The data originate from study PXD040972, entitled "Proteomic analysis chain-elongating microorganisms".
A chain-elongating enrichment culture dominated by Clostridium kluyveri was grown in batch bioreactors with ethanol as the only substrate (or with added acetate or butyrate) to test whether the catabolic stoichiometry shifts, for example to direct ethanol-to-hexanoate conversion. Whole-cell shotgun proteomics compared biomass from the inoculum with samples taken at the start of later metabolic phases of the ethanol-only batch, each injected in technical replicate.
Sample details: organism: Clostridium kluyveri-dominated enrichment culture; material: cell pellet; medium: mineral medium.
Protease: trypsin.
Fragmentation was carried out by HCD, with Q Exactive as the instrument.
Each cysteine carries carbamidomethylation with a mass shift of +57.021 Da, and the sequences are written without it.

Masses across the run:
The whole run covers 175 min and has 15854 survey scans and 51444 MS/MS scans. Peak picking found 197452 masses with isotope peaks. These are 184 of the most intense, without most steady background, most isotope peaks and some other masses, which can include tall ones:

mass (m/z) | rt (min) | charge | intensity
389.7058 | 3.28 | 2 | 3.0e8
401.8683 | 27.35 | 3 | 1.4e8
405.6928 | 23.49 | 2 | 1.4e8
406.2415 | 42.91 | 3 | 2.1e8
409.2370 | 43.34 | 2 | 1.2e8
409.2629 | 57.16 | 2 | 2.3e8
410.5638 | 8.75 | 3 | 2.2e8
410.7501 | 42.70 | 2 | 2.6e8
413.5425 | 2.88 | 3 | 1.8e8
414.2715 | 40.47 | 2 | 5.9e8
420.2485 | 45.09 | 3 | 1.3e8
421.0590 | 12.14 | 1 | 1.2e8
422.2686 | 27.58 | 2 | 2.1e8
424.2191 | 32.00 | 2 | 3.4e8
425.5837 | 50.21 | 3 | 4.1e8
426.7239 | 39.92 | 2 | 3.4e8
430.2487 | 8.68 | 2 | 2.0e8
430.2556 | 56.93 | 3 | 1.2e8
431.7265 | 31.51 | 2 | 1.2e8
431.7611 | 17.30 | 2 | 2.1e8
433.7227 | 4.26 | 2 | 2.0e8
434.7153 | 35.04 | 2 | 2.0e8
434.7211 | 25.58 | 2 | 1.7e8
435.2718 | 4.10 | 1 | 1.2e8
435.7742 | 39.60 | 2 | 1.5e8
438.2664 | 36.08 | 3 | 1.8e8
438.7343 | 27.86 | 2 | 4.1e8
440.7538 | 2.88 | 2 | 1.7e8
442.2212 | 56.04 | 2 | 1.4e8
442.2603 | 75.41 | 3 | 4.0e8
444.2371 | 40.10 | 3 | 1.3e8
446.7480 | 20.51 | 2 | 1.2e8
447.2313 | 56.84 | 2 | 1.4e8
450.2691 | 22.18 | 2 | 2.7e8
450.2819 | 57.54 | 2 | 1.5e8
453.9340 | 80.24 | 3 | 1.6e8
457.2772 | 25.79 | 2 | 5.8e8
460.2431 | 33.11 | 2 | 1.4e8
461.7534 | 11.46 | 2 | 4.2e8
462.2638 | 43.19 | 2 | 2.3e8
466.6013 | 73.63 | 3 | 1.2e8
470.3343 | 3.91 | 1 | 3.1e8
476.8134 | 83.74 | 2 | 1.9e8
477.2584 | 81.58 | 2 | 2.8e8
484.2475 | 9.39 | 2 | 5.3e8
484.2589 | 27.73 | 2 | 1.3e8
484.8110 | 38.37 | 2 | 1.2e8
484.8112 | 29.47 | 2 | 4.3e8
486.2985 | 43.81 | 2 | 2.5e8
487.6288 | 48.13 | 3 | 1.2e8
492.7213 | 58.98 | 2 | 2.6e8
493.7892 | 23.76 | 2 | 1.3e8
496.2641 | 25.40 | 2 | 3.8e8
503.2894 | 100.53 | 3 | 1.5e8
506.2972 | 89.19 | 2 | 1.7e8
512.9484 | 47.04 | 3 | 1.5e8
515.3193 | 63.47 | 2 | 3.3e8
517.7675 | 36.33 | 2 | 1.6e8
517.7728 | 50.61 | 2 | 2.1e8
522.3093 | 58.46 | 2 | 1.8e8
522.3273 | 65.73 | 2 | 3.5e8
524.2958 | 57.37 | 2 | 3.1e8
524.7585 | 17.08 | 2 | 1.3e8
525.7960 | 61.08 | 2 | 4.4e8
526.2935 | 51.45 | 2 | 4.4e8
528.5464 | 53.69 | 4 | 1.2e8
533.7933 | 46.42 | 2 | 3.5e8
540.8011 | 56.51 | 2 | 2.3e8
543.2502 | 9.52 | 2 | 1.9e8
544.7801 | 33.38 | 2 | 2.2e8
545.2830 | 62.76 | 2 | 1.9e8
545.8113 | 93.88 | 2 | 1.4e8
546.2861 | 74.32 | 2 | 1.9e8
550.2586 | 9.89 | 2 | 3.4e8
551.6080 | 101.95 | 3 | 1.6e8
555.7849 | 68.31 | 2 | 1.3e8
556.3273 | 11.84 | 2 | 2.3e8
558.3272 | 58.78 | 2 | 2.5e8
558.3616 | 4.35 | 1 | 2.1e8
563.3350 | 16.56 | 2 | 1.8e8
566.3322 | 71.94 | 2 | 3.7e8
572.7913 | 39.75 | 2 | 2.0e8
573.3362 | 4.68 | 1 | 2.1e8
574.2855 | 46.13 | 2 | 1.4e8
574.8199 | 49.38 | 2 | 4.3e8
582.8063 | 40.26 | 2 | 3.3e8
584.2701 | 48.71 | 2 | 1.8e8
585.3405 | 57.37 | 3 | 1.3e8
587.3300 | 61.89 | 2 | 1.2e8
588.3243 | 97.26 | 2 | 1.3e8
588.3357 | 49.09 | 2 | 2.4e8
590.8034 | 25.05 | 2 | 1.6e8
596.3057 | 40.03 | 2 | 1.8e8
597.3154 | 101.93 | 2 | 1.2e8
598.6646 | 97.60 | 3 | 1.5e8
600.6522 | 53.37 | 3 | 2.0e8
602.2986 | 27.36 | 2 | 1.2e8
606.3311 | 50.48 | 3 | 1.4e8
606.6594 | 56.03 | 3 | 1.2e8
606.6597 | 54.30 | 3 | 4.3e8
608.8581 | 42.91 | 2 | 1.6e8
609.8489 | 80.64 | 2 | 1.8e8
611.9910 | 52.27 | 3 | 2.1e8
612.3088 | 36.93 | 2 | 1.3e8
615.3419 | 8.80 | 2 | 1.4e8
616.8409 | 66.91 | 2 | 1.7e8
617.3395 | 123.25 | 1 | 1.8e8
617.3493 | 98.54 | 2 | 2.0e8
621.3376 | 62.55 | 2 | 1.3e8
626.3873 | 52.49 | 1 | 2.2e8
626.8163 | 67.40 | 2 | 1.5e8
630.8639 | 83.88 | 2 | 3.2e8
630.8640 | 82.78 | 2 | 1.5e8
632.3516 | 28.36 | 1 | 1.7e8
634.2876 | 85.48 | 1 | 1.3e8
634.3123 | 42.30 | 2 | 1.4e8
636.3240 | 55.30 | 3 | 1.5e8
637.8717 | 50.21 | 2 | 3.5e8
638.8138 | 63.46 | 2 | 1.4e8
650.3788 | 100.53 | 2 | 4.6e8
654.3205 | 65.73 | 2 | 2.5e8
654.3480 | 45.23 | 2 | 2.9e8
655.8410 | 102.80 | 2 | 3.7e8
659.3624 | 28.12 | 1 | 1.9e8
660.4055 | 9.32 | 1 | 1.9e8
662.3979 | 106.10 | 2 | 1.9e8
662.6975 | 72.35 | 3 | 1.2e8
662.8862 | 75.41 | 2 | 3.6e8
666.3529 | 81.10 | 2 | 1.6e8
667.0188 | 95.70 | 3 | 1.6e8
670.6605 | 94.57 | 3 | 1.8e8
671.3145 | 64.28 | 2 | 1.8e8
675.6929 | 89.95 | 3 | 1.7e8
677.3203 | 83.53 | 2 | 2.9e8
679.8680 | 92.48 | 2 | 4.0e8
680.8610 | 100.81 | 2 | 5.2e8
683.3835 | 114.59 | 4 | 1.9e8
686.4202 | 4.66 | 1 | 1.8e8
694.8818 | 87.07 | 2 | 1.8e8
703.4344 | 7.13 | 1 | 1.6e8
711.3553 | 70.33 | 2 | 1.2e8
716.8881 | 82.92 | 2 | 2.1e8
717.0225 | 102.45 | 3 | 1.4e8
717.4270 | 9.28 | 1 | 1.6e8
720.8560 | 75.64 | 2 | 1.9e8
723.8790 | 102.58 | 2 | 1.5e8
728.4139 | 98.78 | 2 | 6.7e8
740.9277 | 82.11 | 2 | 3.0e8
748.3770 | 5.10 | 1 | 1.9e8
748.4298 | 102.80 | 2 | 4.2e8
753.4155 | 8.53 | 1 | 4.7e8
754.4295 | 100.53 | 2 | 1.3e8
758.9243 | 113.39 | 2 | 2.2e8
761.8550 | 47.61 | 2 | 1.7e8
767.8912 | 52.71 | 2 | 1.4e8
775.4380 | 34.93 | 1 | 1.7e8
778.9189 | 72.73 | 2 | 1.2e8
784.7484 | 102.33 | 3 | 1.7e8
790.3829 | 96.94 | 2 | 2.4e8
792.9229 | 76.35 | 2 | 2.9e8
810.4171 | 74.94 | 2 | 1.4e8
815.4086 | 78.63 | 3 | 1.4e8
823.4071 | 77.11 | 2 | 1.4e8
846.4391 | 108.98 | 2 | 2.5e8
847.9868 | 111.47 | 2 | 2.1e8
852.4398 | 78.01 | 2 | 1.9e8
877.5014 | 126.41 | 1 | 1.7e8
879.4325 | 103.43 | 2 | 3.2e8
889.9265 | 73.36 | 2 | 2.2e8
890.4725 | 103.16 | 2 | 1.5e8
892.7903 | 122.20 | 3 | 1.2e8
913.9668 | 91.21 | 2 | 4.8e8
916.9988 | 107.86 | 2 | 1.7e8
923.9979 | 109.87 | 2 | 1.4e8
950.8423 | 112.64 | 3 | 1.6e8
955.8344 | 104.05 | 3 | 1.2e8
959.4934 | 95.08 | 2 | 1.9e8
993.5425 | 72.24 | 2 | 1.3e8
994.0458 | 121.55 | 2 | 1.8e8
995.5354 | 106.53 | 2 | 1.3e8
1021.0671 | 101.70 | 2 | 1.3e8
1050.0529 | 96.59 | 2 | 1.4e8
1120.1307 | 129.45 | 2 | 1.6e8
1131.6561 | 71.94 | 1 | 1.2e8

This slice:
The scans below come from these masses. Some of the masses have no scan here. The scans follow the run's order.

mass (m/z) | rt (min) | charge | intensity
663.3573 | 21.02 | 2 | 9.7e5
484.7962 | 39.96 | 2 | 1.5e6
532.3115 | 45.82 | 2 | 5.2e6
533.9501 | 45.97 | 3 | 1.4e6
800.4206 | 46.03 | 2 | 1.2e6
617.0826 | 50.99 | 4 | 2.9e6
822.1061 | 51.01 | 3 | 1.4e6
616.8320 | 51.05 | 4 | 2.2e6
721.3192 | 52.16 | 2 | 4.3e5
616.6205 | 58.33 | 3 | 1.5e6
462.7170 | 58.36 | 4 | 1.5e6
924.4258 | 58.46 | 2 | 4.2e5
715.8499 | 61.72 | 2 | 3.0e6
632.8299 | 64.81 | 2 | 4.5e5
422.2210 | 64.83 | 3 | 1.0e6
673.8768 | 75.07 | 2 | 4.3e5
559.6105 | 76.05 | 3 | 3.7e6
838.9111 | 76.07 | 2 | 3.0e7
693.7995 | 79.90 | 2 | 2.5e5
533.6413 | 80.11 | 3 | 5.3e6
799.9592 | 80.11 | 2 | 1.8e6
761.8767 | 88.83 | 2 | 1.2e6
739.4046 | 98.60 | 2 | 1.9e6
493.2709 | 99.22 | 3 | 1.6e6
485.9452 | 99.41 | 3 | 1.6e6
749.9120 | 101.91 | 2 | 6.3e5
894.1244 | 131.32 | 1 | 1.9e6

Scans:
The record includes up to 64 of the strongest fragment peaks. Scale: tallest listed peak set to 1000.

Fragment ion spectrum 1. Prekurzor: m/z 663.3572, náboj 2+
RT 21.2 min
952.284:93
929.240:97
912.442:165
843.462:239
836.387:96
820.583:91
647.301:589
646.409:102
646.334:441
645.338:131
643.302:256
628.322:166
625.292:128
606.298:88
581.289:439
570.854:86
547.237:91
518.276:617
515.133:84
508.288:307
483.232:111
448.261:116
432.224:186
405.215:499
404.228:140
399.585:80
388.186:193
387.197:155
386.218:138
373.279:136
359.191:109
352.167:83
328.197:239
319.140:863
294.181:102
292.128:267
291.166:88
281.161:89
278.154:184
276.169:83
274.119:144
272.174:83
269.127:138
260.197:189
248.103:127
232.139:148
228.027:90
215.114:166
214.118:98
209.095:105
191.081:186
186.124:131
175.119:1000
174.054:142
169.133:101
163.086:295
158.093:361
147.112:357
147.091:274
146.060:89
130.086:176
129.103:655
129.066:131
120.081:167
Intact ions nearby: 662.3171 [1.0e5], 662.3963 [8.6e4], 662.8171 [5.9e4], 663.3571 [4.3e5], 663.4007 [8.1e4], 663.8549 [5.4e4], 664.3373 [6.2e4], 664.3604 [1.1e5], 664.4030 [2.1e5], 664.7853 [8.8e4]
Peak identities: none
Best hit: unassigned

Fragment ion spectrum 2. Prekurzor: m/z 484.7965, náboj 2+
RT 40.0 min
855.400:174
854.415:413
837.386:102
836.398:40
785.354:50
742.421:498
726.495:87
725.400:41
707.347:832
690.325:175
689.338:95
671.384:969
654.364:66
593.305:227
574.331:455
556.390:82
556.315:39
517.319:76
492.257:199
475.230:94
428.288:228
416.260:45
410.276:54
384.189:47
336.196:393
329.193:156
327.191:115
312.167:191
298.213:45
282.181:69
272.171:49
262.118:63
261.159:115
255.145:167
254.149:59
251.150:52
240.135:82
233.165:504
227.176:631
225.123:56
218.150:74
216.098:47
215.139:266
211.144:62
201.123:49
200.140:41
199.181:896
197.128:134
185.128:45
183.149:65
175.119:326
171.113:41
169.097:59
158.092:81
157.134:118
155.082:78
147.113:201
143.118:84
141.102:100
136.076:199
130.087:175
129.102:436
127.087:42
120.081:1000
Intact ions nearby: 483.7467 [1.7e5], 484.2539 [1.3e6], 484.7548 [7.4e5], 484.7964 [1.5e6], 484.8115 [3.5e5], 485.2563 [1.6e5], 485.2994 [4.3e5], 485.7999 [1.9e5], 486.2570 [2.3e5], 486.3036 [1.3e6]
Peak identities: 175.119 [y1 +R], 416.260 [y3 +QL], 574.331 [y5 +GT], 671.384 [y6 +P], 336.196 [y6^2+], 742.421 [y7 +A], 227.176 [b2 +LL], 298.213 [b3 +A], 158.092 [y1-NH3], 556.315 [y5-H2O], 654.364 [y6-NH3], 327.191 [y6-H2O^2+], 725.400 [y7-NH3], 199.181 [a2], 282.181 [int(LAP)], 384.189 [int(PGTQ)]
Best hit: LLAPGTQLR (prob. 0.99)

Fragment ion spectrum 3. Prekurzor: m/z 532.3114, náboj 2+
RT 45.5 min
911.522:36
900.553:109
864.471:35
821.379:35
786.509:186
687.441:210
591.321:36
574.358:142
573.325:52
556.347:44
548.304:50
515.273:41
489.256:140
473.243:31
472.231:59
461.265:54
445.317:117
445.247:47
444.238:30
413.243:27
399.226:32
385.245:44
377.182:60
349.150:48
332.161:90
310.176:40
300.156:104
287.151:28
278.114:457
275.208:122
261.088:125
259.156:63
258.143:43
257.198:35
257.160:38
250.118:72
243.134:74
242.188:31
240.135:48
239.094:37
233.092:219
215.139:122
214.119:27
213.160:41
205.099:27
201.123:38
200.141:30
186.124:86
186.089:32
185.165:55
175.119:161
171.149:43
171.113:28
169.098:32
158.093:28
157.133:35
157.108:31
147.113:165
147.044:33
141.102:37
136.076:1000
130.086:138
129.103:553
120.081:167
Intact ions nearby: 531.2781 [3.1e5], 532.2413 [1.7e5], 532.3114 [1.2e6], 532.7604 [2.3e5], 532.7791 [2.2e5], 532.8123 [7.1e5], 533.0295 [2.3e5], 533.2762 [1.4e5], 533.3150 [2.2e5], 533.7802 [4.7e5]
Peak identities: 147.113 [y1 +K], 275.208 [y2 +K], 445.317 [y4 +GL], 574.358 [y5 +E], 687.441 [y6 +L], 786.509 [y7 +V], 900.553 [y8 +N], 278.114 [b2 +YN], 377.182 [b3 +V], 129.103 [y1-H2O], 130.086 [y1-NH3], 257.198 [y2-H2O], 556.347 [y5-H2O], 385.245 [y7-NH3^2+], 261.088 [b2-NH3], 473.243 [b4-NH3], 250.118 [a2], 171.113 [int(GL)], 185.165 [int(VL-CO)], 186.124 [int(NV-CO)], 213.160 [int(VL)], 214.119 [int(NV)], 215.139 [int(LE-CO)], 242.188 [int(LK)], 243.134 [int(LE)], 300.156 [int(LEG)], 399.226 [int(VLEG)], 136.076 [Y immonium]
Best hit: YNVLEGLKK (prob. 0.99)

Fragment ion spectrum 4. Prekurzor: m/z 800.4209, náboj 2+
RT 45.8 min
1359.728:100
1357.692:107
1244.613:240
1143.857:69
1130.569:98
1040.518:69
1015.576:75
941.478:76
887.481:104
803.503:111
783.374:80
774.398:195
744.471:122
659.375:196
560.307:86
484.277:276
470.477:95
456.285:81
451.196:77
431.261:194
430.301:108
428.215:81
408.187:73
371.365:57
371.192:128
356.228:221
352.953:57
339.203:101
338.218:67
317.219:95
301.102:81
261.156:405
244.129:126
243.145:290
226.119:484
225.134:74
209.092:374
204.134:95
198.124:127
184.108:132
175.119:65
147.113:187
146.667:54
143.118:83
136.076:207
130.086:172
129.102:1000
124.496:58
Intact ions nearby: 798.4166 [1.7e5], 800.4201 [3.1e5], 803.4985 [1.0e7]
Peak identities: 147.113 [y1 +K], 261.156 [y2 +N], 431.261 [y4 +GI], 560.307 [y5 +E], 659.375 [y6 +V], 774.398 [y7 +D], 887.481 [y8 +L], 1244.613 [y11 +DNQ], 1357.692 [y12 +I], 243.145 [b2 +NK], 356.228 [b3 +I], 941.478 [b8], 129.102 [y1-H2O], 130.086 [y1-NH3], 244.129 [y2-NH3], 225.134 [b2-H2O], 226.119 [b2-NH3], 338.218 [b3-H2O], 339.203 [b3-NH3]
Best hit: NKIDNQLDVEGINK (prob. 0.99)

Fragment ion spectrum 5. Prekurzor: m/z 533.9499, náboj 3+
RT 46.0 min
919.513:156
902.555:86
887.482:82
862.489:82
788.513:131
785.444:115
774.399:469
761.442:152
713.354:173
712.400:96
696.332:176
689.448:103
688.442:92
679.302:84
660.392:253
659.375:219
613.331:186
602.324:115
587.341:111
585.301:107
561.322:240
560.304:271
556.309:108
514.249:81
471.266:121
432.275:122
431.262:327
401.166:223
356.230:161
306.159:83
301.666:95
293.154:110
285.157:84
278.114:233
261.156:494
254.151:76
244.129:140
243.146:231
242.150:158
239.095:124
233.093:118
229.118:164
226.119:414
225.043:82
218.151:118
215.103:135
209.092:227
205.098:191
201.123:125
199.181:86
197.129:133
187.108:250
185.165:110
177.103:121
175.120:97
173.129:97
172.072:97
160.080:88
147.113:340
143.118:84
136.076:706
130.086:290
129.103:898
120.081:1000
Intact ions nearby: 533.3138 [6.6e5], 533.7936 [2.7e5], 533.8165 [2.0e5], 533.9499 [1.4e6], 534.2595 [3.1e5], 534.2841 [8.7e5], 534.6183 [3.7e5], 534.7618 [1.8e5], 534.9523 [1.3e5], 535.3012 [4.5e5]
Same neutral mass as scan 4, at another charge and at about the same time. The peaks in common include that scan's b3, y1, y2, y4, y5, y6, y7 and y8.
Peak identities: 147.113 [y1 +K], 261.156 [y2 +N], 431.262 [y4 +GI], 560.304 [y5 +E], 659.375 [y6 +V], 774.399 [y7 +D], 887.482 [y8 +L], 243.146 [b2 +NK], 356.230 [b3 +I], 585.301 [b5 +DN], 293.154 [b5^2+], 713.354 [b6 +Q], 129.103 [y1-H2O], 130.086 [y1-NH3], 244.129 [y2-NH3], 226.119 [b2-NH3], 696.332 [b6-NH3], 285.157 [int(GIN)], 401.166 [int(DVEG)]
Best hit: NKIDNQLDVEGINK (prob. 0.99)

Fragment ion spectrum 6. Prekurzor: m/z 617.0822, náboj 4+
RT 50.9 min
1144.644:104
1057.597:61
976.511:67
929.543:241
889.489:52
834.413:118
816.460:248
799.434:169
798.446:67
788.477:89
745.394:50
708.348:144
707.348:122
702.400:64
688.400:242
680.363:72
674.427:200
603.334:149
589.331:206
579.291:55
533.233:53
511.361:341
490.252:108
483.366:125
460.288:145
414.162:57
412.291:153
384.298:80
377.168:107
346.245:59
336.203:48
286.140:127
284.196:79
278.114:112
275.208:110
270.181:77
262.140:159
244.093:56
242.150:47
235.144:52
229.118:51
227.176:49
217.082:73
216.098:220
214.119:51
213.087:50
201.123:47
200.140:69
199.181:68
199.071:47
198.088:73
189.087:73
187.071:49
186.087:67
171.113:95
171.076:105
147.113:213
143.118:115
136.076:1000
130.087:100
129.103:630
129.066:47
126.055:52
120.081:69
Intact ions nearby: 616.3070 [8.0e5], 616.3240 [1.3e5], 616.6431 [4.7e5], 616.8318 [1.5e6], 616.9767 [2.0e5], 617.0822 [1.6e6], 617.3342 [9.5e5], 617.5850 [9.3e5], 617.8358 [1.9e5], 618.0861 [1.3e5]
Peak identities: 147.113 [y1 +K], 275.208 [y2 +K], 346.245 [y3 +A], 460.288 [y4 +N], 589.331 [y5 +E], 688.400 [y6 +V], 816.460 [y7 +Q], 929.543 [y8 +I], 1057.597 [y9 +Q], 1144.644 [y10 +S], 680.363 [y12^2+ +TN], 412.291 [b4], 511.361 [b5 +V], 674.427 [b6 +Y], 129.103 [y1-H2O], 130.087 [y1-NH3], 798.446 [y7-H2O], 799.434 [y7-NH3], 384.298 [a4], 483.366 [a5], 143.118 [int(LG-CO)], 171.076 [int(TS-H2O)], 171.113 [int(LG)], 186.087 [int(NA)], 189.087 [int(TS)], 198.088 [int(NT-H2O)], 199.071 [int(SE-H2O)], 200.140 [int(AK)], 201.123 [int(VE-CO)], 216.098 [int(NT)], 217.082 [int(SE)], 229.118 [int(VE)], 242.150 [int(QI)], 244.093 [int(EN)], 270.181 [int(GIV)], 278.114 [int(YN)], 284.196 [int(LGI)], 136.076 [Y immonium]
Best hit: KLGIVYNTSETNSQIQVENAKK at M+1 (prob. 0.98)

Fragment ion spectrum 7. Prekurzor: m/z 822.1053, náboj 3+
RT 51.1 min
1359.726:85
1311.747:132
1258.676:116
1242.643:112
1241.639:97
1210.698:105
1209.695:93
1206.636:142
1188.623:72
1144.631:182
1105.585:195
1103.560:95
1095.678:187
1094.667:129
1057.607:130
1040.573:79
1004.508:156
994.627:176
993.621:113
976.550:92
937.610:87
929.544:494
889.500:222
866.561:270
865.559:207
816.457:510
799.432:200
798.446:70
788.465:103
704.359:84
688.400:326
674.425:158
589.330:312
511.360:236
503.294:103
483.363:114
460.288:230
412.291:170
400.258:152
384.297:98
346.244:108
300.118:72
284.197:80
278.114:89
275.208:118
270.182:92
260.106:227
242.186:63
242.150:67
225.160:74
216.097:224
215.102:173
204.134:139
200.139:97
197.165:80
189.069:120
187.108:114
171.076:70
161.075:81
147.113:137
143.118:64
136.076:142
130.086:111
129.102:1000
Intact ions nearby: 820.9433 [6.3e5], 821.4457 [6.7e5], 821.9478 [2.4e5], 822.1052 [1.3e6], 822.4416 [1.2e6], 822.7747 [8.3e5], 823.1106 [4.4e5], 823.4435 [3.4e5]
Peak identities: 147.113 [y1 +K], 275.208 [y2 +K], 346.244 [y3 +A], 460.288 [y4 +N], 589.330 [y5 +E], 688.400 [y6 +V], 816.457 [y7 +Q], 929.544 [y8 +I], 1057.607 [y9 +Q], 1144.631 [y10 +S], 1258.676 [y11 +N], 1359.726 [y12 +T], 242.186 [b2 +KL], 412.291 [b4 +GI], 511.360 [b5 +V], 674.425 [b6 +Y], 788.465 [b7 +N], 976.550 [b9 +TS], 1105.585 [b10 +E], 1206.636 [b11 +T], 704.359 [b13^2+ +NS], 129.102 [y1-H2O], 130.086 [y1-NH3], 798.446 [y7-H2O], 799.432 [y7-NH3], 1040.573 [y9-NH3], 1241.639 [y11-NH3], 1103.560 [y20-NH3^2+], 225.160 [b2-NH3], 1188.623 [b11-H2O], 384.297 [a4], 483.363 [a5], 200.139 [int(AK)], 216.097 [int(NT)], 242.150 [int(QI)], 270.182 [int(GIV)], 278.114 [int(YN)], 284.197 [int(LGI)], 136.076 [Y immonium], 1242.643 [y11-NH3 isotope]
Best hit: KLGIVYNTSETNSQIQVENAKK (prob. 0.99)

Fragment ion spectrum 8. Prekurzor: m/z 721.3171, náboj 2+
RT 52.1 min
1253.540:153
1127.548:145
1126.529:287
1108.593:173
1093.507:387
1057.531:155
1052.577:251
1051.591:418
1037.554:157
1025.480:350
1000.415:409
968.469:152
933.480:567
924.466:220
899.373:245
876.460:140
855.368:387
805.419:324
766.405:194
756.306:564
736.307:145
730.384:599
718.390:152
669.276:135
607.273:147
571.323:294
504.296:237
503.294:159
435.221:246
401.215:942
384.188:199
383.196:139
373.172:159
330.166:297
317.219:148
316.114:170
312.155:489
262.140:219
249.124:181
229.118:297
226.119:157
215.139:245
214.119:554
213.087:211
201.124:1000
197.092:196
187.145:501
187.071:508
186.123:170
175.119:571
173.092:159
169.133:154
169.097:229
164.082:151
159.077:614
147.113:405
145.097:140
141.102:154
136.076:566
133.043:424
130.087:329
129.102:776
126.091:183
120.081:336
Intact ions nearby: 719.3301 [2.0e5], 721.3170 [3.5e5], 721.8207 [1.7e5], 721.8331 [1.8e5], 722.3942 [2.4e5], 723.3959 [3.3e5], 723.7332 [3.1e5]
Peak identities: none
Best hit: no confident match

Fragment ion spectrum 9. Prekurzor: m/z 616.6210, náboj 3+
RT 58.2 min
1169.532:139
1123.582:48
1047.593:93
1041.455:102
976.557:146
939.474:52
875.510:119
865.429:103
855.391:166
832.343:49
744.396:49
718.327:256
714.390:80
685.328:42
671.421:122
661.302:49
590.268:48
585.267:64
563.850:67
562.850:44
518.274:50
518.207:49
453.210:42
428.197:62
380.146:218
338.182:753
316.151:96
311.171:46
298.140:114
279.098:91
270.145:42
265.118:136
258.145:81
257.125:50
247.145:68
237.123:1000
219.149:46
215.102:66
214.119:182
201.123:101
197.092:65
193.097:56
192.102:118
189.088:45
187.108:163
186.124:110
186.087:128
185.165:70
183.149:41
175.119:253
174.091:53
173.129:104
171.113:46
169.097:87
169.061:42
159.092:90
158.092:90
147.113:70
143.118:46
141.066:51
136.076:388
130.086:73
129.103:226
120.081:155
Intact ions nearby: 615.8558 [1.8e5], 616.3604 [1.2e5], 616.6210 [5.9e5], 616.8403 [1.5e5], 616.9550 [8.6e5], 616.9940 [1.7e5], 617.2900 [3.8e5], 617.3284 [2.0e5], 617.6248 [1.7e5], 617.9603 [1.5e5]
Peak identities: 175.119 [y1 +R], 338.182 [y2 +Y], 453.210 [y3 +D], 590.268 [y4 +H], 661.302 [y5 +A], 718.327 [y6 +G], 855.391 [y7 +H], 428.197 [y7^2+], 1169.532 [y10 +GAW], 585.267 [y10^2+], 685.328 [y12^2+ +TV], 265.118 [b2 +TY], 380.146 [b3 +D], 158.092 [y1-NH3], 237.123 [a2], 173.129 [int(VT-CO)], 187.108 [int(DV-CO)], 201.123 [int(VT)], 215.102 [int(DV)], 258.145 [int(TVG)], 279.098 [int(YD)], 298.140 [int(DVT-H2O)], 316.151 [int(DVT)], 136.076 [Y immonium], 159.092 [W immonium]
Best hit: TYDVTVGAWHGAHDYR (prob. 0.99)

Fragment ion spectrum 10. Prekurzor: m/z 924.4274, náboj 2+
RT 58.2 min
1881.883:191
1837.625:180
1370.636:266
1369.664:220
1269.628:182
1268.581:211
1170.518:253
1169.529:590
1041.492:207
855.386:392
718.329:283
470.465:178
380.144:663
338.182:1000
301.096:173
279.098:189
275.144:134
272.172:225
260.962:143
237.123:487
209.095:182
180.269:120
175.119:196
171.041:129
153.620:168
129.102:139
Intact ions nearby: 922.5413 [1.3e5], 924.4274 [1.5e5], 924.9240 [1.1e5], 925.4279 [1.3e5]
The same neutral mass as scan 9, at another charge and at about the same time. Recurring here: scan 9's b3, y1, y2, y6, y7 and y10.
Peak identities: 175.119 [y1 +R], 338.182 [y2 +Y], 718.329 [y6], 855.386 [y7 +H], 1169.529 [y10 +GAW], 1268.581 [y11 +V], 1369.664 [y12 +T], 380.144 [b3 +TYD], 237.123 [a2], 279.098 [int(YD)]
Best hit: TYDVTVGAWHGAHDYR (prob. 0.99)

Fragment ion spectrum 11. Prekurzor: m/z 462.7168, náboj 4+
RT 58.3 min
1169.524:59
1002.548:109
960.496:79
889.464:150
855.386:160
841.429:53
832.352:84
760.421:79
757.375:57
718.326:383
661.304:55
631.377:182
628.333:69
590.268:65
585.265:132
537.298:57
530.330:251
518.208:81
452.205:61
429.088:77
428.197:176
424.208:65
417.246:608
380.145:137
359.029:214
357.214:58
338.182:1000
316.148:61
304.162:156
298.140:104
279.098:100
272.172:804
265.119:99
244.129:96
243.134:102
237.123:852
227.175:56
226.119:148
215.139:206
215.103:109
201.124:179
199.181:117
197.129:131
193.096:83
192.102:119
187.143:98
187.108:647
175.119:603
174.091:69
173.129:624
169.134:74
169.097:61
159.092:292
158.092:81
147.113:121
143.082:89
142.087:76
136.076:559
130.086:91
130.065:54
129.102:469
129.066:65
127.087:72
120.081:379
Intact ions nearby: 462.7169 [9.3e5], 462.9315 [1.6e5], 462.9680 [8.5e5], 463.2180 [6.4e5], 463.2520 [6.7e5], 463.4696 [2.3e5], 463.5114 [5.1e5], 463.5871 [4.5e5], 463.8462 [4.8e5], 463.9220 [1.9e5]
Same neutral mass as scan 10, in a different charge state and at about the same time. Recurring here: scan 10's b3, y1, y2, y6, y7 and y10.
Peak identities: 175.119 [y1 +R], 338.182 [y2 +Y], 590.268 [y4 +HD], 661.304 [y5 +A], 718.326 [y6 +G], 855.386 [y7 +H], 428.197 [y7^2+], 1169.524 [y10 +GAW], 585.265 [y10^2+], 265.119 [b2 +TY], 380.145 [b3 +D], 158.092 [y1-NH3], 237.123 [a2], 298.140 [int(DVT-H2O)], 316.148 [int(DVT)], 357.214 [int(VTVG)], 452.205 [int(GAWH)], 136.076 [Y immonium], 159.092 [W immonium]
Best hit: TYDVTVGAWHGAHDYR (prob. 0.99)

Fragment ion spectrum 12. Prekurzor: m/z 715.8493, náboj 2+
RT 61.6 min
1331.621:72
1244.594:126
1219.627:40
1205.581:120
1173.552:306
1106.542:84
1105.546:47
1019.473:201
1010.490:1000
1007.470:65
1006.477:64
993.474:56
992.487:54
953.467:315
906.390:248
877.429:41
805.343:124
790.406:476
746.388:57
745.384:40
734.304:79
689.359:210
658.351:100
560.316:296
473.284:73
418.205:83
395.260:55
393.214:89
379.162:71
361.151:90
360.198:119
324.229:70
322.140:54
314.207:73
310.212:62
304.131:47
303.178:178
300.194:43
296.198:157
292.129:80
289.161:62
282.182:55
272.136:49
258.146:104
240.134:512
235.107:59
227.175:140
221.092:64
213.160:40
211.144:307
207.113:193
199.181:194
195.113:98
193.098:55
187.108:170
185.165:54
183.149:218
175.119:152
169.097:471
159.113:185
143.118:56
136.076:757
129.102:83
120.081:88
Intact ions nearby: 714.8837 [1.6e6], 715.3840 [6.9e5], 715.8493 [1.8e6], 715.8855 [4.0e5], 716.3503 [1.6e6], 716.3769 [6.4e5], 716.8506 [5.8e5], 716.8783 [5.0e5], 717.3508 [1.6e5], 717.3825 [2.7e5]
Peak identities: 175.119 [y1 +R], 289.161 [y2 +N], 360.198 [y3 +A], 473.284 [y4 +L], 560.316 [y5 +S], 689.359 [y6 +E], 790.406 [y7 +T], 953.467 [y8 +Y], 1010.490 [y9 +G], 1173.552 [y10 +Y], 1244.594 [y11 +A], 1331.621 [y12 +S], 187.108 [b2 +VS], 258.146 [b3 +A], 272.136 [y2-NH3], 992.487 [y9-H2O], 993.474 [y9-NH3], 169.097 [b2-H2O], 240.134 [b3-H2O], 159.113 [a2], 193.098 [int(YG-CO)], 207.113 [int(AY-CO)], 221.092 [int(YG)], 235.107 [int(AY)], 292.129 [int(AYG)], 304.131 [int(SAY-H2O)], 322.140 [int(SAY)], 379.162 [int(SAYG)], 136.076 [Y immonium]
Best hit: VSAYGYTESLANR (prob. 0.99)

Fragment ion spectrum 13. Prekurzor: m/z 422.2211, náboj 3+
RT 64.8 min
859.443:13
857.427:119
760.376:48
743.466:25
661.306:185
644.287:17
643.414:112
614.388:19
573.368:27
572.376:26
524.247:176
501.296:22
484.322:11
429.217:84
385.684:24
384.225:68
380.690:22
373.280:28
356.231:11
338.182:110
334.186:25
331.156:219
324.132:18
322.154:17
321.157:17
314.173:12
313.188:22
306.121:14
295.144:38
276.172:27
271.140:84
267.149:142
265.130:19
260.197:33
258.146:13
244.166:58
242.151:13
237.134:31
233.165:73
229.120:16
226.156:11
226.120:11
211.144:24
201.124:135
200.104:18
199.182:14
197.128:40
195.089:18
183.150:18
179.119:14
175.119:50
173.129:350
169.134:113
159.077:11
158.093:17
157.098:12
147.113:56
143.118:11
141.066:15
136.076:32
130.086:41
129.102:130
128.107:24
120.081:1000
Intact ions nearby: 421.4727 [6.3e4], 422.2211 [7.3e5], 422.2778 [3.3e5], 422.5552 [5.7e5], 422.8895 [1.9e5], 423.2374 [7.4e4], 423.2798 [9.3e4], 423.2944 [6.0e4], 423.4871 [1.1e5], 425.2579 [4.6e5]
Peak identities: 175.119 [y1 +R], 338.182 [y2 +Y], 524.247 [y4 +GE], 661.306 [y5 +H], 331.156 [y5^2+], 760.376 [y6 +V], 380.690 [y6^2+], 857.427 [y7 +P], 429.217 [y7^2+], 295.144 [b2 +FF], 158.093 [y1-NH3], 321.157 [y2-NH3], 322.154 [y5-H2O^2+], 267.149 [a2], 169.134 [int(PV-CO)], 183.150 [int(IP-CO)], 195.089 [int(HG)], 197.128 [int(PV)], 211.144 [int(IP)], 237.134 [int(VH)], 306.121 [int(HGE-H2O)], 324.132 [int(HGE)], 334.186 [int(PVH)], 120.081 [F immonium], 136.076 [Y immonium]
Best hit: FFIPVHGEYR (prob. 0.99)

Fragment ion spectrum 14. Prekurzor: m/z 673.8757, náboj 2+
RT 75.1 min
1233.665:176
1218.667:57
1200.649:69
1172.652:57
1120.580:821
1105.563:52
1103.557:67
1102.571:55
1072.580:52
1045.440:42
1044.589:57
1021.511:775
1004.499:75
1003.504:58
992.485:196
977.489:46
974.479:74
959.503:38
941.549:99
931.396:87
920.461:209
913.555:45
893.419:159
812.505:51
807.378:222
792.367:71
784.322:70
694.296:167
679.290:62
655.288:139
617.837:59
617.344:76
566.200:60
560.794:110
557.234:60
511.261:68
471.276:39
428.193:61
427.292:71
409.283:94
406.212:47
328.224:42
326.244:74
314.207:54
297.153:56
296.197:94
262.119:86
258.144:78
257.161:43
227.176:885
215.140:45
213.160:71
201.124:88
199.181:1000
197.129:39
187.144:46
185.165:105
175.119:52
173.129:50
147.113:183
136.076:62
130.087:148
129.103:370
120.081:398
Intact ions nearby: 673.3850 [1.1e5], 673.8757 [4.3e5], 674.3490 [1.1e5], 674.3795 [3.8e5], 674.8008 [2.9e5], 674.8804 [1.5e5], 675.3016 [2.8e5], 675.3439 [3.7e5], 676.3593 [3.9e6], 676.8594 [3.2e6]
Peak identities: 147.113 [y1 +K], 406.212 [y3 +MQ], 557.234 [y4 +E[Cation:Na]], 694.296 [y5 +H], 807.378 [y6 +L], 920.461 [y7 +L], 1021.511 [y8 +T], 511.261 [y8^2+], 1120.580 [y9 +V], 560.794 [y9^2+], 1233.665 [y10 +L], 227.176 [b2 +IL], 326.244 [b3 +V], 427.292 [b4 +T], 941.549 [b8], 471.276 [b8^2+], 1072.580 [b9 +M], 1200.649 [b10 +Q], 129.103 [y1-H2O], 130.087 [y1-NH3], 257.161 [y2-H2O], 258.144 [y2-NH3], 1003.504 [y8-H2O], 1102.571 [y9-H2O], 1103.557 [y9-NH3], 409.283 [b4-H2O], 199.181 [a2], 913.555 [a8], 1044.589 [a9], 1172.652 [a10], 173.129 [int(VT-CO)], 185.165 [int(LV-CO)], 187.144 [int(TL-CO)], 197.129 [int(TL-H2O)], 201.124 [int(VT)], 213.160 [int(LV)], 215.140 [int(TL)], 296.197 [int(LVT-H2O)], 314.207 [int(LVT)], 328.224 [int(TLL)]
Best hit: ILVTLLHEMQK, carrying a sodium ion in place of a proton (+21.982 Da) at an undetermined site (prob. 0.90)

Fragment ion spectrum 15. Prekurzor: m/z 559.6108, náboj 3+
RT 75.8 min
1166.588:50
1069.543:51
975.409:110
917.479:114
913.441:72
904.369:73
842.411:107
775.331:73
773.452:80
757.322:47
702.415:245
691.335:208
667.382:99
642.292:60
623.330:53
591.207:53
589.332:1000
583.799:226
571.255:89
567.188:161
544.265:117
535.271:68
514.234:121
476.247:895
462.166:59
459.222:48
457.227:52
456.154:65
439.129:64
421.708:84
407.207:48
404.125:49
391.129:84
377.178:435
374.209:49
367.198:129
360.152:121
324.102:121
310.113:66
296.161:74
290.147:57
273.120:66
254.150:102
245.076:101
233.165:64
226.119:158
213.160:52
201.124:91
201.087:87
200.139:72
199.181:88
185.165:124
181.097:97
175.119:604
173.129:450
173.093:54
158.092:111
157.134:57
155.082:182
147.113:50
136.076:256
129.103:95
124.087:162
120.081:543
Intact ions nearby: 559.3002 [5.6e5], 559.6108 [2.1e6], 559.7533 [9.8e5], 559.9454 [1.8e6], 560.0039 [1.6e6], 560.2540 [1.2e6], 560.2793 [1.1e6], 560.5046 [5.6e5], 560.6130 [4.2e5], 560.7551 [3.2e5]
Peak identities: 175.119 [y1 +R], 290.147 [y2 +D], 377.178 [y3 +S], 476.247 [y4 +V], 589.332 [y5 +L], 702.415 [y6 +I], 773.452 [y7 +A], 201.087 [b2 +EA], 775.331 [b8], 904.369 [b9 +E], 975.409 [b10 +A], 158.092 [y1-NH3], 273.120 [y2-NH3], 360.152 [y3-NH3], 459.222 [y4-NH3], 296.161 [b3-H2O], 367.198 [b4-H2O], 514.234 [b5-H2O], 571.255 [b6-H2O], 642.292 [b7-H2O], 757.322 [b8-H2O], 173.093 [a2], 185.165 [int(LV-CO)], 213.160 [int(LV)], 245.076 [int(DE)], 391.129 [int(M[Oxidation]GAD)]
Best hit: EALAM[Oxidation]GADEAILVSDR (prob. 0.99)

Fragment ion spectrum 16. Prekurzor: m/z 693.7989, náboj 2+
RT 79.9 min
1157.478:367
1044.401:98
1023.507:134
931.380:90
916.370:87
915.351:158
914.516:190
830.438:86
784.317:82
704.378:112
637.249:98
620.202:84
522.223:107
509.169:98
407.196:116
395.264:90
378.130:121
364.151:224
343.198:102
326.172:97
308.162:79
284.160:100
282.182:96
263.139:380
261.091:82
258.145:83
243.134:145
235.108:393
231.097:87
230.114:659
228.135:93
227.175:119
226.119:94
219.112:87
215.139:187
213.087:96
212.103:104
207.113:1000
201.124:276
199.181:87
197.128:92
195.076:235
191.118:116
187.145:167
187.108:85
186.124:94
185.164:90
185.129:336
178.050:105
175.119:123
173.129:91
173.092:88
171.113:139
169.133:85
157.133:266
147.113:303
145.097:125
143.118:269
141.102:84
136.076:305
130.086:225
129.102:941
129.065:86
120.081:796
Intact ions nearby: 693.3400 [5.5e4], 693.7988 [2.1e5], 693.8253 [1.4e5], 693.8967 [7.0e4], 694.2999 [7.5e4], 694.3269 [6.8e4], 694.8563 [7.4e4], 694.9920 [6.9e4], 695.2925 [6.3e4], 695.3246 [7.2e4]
Peak identities: 147.113 [y1 +K], 407.196 [y3 +ME], 522.223 [y4 +D], 637.249 [y5 +D], 784.317 [y6 +F], 915.351 [y7 +M], 1044.401 [y8 +E], 1157.478 [y9 +L], 230.114 [b2 +TQ], 343.198 [b3 +L], 129.102 [y1-H2O], 130.086 [y1-NH3], 258.145 [y2-H2O], 212.103 [b2-H2O], 213.087 [b2-NH3], 326.172 [b3-NH3], 378.130 [int(FDD)], 509.169 [int(MFDD)], 120.081 [F immonium]
Best hit: TQLEMFDDMEK (prob. 0.99)

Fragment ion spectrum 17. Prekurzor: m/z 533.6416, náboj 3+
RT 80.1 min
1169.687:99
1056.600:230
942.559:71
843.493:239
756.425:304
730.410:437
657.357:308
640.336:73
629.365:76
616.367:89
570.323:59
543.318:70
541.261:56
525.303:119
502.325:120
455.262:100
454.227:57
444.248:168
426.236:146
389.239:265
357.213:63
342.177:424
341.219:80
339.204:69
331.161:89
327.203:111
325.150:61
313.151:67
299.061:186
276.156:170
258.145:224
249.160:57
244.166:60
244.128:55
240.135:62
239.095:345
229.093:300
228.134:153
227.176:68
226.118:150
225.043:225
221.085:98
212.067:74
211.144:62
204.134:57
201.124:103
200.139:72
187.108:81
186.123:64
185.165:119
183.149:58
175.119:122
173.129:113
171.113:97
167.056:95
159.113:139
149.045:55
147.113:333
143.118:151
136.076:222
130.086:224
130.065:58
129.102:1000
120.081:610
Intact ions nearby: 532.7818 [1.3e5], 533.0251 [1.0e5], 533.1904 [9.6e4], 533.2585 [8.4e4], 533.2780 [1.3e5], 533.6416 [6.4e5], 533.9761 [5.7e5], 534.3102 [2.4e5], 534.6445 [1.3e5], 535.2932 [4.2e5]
Peak identities: 147.113 [y1 +K], 276.156 [y2 +E], 389.239 [y3 +L], 502.325 [y4 +L], 616.367 [y5 +N], 730.410 [y6 +N], 843.493 [y7 +I], 942.559 [y8 +V], 1056.600 [y9 +N], 1169.687 [y10 +I], 187.108 [b2 +VS], 543.318 [b5 +DKI], 657.357 [b6 +N], 756.425 [b7 +V], 129.102 [y1-H2O], 130.086 [y1-NH3], 258.145 [y2-H2O], 525.303 [b5-H2O], 640.336 [b6-NH3], 159.113 [a2], 629.365 [a6], 313.151 [int(SDK-H2O)], 327.203 [int(INV)], 331.161 [int(SDK)], 341.219 [int(NLL)], 342.177 [int(INN)], 357.213 [int(DKI)], 444.248 [int(SDKI)], 455.262 [int(INNL)]
Best hit: VSDKINVINNLLEK (prob. 0.99)

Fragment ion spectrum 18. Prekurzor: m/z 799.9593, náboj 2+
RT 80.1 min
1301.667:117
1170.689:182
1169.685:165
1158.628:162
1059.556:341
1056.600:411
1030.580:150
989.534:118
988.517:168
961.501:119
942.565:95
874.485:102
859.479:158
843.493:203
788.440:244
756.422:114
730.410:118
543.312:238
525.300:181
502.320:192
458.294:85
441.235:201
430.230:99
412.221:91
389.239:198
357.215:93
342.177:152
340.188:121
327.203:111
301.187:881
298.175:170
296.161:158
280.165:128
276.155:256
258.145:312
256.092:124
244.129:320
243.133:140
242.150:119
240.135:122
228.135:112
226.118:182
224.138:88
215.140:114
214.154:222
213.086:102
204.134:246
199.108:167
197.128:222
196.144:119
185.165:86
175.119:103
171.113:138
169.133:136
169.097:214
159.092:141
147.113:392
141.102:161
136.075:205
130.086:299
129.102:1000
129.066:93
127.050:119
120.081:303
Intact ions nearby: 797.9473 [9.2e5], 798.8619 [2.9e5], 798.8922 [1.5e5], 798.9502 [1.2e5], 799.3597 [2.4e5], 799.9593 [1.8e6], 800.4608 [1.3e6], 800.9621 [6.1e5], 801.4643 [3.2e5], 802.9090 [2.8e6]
Same neutral mass as scan 17, at another charge and at about the same time. The peaks in common include that scan's y2, y3, y4, y6, y7, y8, y9 and y10.
Peak identities: 147.113 [y1 +K], 276.155 [y2 +E], 389.239 [y3 +L], 502.320 [y4 +L], 730.410 [y6 +NN], 843.493 [y7 +I], 942.565 [y8 +V], 1056.600 [y9 +N], 1169.685 [y10 +I], 430.230 [b4], 543.312 [b5 +I], 756.422 [b7 +NV], 129.102 [y1-H2O], 130.086 [y1-NH3], 258.145 [y2-H2O], 169.097 [b2-H2O], 412.221 [b4-H2O], 525.300 [b5-H2O], 327.203 [int(INV)], 342.177 [int(INN)], 357.215 [int(DKI)], 1170.689 [y10 isotope]
Best hit: VSDKINVINNLLEK (prob. 0.99)

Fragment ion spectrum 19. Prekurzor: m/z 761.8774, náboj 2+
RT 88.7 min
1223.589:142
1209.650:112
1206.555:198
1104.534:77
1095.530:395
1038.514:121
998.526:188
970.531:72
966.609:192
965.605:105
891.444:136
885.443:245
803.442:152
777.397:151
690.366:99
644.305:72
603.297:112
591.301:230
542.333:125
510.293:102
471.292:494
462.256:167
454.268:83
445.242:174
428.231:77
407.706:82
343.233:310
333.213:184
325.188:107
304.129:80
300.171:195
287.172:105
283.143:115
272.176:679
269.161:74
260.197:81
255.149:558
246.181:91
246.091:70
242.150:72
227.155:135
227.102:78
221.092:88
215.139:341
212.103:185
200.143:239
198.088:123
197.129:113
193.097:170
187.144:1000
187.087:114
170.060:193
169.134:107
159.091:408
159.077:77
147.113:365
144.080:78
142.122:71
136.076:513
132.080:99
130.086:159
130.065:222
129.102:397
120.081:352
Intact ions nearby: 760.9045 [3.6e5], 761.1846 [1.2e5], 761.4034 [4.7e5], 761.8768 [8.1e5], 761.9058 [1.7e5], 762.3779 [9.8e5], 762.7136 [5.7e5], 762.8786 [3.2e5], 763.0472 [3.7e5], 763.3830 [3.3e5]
Peak identities: 147.113 [y1 +K], 246.181 [y2 +V], 333.213 [y3 +S], 462.256 [y4 +E], 591.301 [y5 +E], 690.366 [y6 +V], 777.397 [y7 +S], 891.444 [y8 +N], 1038.514 [y9 +F], 1095.530 [y10 +G], 1223.589 [y11 +Q], 300.171 [b2 +WL], 428.231 [b3 +Q], 129.102 [y1-H2O], 130.086 [y1-NH3], 1206.555 [y11-NH3], 603.297 [y11-H2O^2+], 272.176 [a2], 120.081 [F immonium], 159.091 [W immonium]
Best hit: WLQGFNSVEESVK (prob. 0.99)

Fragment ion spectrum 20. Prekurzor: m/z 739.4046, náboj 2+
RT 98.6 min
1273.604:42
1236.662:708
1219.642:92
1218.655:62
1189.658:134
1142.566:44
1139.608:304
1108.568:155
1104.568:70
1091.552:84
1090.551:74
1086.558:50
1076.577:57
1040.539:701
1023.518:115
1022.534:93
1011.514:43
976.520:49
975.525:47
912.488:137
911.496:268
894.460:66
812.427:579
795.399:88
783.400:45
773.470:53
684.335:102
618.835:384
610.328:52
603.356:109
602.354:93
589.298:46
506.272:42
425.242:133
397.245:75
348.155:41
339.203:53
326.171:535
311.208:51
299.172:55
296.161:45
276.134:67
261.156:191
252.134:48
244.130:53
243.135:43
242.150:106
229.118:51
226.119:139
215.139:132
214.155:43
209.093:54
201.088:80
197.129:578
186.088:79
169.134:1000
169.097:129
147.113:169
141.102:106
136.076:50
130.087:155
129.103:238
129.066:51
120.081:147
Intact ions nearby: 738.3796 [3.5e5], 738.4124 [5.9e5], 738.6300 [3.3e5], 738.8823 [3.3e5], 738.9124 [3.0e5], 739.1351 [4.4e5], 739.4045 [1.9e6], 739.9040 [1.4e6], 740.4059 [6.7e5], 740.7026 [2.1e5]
Peak identities: 147.113 [y1 +K], 261.156 [y2 +N], 1040.539 [y9], 1139.608 [y10 +V], 1236.662 [y11 +P], 618.835 [y11^2+], 129.066 [b2 +AG], 242.150 [b3 +I], 339.203 [b4 +P], 589.298 [b6 +VE[Cation:Na]], 1104.568 [b11], 129.103 [y1-H2O], 130.087 [y1-NH3], 244.130 [y2-NH3], 1022.534 [y9-H2O], 1023.518 [y9-NH3], 1218.655 [y11-H2O], 1219.642 [y11-NH3], 1086.558 [b11-H2O], 214.155 [a3], 311.208 [a4], 1076.577 [a11], 348.155 [int(PVE[Cation:Na])], 120.081 [F immonium]
Best hit: AGIPVEVPAFTLNK plus a sodium ion in place of a proton (+21.982 Da), site not determined (prob. 0.90)

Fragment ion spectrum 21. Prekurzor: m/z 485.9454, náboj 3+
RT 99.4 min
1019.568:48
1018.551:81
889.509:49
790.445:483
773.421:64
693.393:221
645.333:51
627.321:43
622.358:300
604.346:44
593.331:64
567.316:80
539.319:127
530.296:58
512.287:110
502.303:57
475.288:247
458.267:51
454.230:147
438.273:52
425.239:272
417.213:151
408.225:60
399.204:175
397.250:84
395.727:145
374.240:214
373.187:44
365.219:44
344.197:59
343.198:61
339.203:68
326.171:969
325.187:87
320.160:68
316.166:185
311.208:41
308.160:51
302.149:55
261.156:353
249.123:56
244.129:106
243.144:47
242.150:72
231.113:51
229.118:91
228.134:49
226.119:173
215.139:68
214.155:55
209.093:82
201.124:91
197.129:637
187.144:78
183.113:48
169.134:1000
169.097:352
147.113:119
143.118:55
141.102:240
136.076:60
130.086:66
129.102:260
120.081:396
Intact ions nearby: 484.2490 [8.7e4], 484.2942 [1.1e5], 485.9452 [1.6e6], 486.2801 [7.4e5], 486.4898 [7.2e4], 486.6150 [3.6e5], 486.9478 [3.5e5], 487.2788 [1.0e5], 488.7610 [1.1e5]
Against scan 20, the neutral mass is about 21.98 Da lighter. Shared peaks include scan 20's b3, b4, y1 and y2. Shifted by that mass: scan 20's b6 to 567.316, y9 to 1018.551.
Peak identities: 147.113 [y1 +K], 261.156 [y2 +N], 374.240 [y3 +L], 475.288 [y4 +T], 622.358 [y5 +F], 693.393 [y6 +A], 790.445 [y7 +P], 395.727 [y7^2+], 889.509 [y8 +V], 1018.551 [y9 +E], 242.150 [b3 +AGI], 339.203 [b4 +P], 438.273 [b5 +V], 567.316 [b6 +E], 129.102 [y1-H2O], 130.086 [y1-NH3], 243.144 [y2-H2O], 244.129 [y2-NH3], 604.346 [y5-H2O], 773.421 [y7-NH3], 214.155 [a3], 311.208 [a4], 539.319 [a6], 302.149 [int(AFT-H2O)], 308.160 [int(PVE-H2O)], 316.166 [int(PAF)], 320.160 [int(AFT)], 326.171 [int(PVE)], 417.213 [int(PAFT)], 425.239 [int(PVEV)], 530.296 [int(PAFTL)], 593.331 [int(PVEVPA)], 120.081 [F immonium]
Best hit: AGIPVEVPAFTLNK (prob. 0.99)

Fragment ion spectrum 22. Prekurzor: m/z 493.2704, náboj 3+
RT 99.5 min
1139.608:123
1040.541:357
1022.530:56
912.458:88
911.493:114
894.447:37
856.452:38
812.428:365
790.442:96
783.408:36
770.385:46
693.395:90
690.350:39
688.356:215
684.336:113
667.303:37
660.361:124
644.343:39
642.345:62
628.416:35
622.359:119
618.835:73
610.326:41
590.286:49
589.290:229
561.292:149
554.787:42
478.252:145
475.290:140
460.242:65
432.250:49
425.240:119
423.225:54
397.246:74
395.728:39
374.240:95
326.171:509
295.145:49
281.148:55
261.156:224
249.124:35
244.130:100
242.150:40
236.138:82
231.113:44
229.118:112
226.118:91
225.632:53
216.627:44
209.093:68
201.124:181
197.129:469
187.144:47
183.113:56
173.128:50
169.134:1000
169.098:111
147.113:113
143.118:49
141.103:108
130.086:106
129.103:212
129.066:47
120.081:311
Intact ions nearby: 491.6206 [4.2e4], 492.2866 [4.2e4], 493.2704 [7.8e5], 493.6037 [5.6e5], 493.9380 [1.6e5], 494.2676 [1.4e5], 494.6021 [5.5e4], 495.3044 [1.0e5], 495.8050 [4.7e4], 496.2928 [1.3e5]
Same neutral mass as scan 20, in a different charge state. Shared peaks include that scan's b2, b3, b6, y1, y2, y9, y10 and y11^2+.
Peak identities: 147.113 [y1 +K], 261.156 [y2 +N], 374.240 [y3 +L], 475.290 [y4 +T], 622.359 [y5 +F], 693.395 [y6 +A], 790.442 [y7 +P], 395.728 [y7^2+], 1040.541 [y9 +E[Cation:Na]V], 1139.608 [y10 +V], 618.835 [y11^2+ +P], 129.066 [b2 +AG], 242.150 [b3 +I], 589.290 [b6 +PVE[Cation:Na]], 688.356 [b7 +V], 856.452 [b9 +PA], 129.103 [y1-H2O], 130.086 [y1-NH3], 244.130 [y2-NH3], 1022.530 [y9-H2O], 561.292 [y10-H2O^2+], 610.326 [y11-NH3^2+], 644.343 [int(PAFTLN)], 120.081 [F immonium]
Best hit: AGIPVEVPAFTLNK with a sodium ion in place of a proton (+21.982 Da) (unlocalised) (prob. 0.90)

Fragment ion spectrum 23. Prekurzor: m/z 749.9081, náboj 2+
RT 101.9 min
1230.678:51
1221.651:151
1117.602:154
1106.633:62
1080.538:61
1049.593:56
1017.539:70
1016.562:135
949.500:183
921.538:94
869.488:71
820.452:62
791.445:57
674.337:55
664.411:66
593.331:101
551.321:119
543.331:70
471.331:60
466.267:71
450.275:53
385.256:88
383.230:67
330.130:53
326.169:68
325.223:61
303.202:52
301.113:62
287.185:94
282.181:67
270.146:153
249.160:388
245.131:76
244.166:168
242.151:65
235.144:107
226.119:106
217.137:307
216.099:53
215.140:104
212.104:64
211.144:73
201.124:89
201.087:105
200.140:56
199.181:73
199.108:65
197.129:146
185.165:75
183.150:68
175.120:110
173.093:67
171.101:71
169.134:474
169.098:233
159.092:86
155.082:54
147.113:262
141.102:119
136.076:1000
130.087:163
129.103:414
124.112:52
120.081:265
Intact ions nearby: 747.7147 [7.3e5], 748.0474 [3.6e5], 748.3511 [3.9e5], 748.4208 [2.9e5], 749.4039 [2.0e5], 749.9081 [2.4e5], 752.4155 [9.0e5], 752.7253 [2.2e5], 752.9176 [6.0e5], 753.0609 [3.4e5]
Peak identities: 147.113 [y1 +K], 303.202 [y3 +GV], 450.275 [y4 +F], 551.321 [y5 +T], 664.411 [y6 +L], 921.538 [y9 +SGI], 1049.593 [y11 +GA], 1106.633 [y12 +G], 1221.651 [y13 +N[Deamidated]], 129.103 [y1-H2O], 130.087 [y1-NH3], 249.160 [a2], 216.099 [int(GAS)], 301.113 [int(N[Deamidated]GGA)], 120.081 [F immonium], 136.076 [Y immonium]
Best hit: YLN[Deamidated]GGASGILTFGVK at M+1 (prob. 0.85)

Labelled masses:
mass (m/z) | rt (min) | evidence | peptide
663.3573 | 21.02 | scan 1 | unknown
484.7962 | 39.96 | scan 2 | LLAPGTQLR
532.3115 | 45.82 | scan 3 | YNVLEGLKK
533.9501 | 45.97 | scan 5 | NKIDNQLDVEGINK
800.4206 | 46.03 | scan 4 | NKIDNQLDVEGINK
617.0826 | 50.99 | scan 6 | KLGIVYNTSETNSQIQVENAKK at M+1
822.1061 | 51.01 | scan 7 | KLGIVYNTSETNSQIQVENAKK
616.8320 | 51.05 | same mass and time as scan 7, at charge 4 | KLGIVYNTSETNSQIQVENAKK
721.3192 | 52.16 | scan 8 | unknown
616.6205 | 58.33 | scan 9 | TYDVTVGAWHGAHDYR
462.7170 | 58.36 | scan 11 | TYDVTVGAWHGAHDYR
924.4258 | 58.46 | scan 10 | TYDVTVGAWHGAHDYR
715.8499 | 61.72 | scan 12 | VSAYGYTESLANR
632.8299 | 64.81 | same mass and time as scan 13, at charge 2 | FFIPVHGEYR
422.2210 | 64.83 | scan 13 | FFIPVHGEYR
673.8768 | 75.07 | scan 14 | ILVTLLHEMQK and a sodium ion in place of a proton (+21.982 Da), position not fixed by the fragments
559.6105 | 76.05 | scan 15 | EALAM[Oxidation]GADEAILVSDR
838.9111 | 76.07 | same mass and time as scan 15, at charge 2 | EALAM[Oxidation]GADEAILVSDR
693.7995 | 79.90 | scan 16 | TQLEMFDDMEK
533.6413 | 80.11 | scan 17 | VSDKINVINNLLEK
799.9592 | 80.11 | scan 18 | VSDKINVINNLLEK
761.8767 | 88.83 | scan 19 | WLQGFNSVEESVK
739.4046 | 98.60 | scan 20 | AGIPVEVPAFTLNK plus a sodium ion in place of a proton (+21.982 Da), site not determined
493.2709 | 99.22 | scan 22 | AGIPVEVPAFTLNK with a sodium ion in place of a proton (+21.982 Da) (unlocalised)
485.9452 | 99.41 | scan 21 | AGIPVEVPAFTLNK
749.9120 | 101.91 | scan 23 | YLN[Deamidated]GGASGILTFGVK at M+1
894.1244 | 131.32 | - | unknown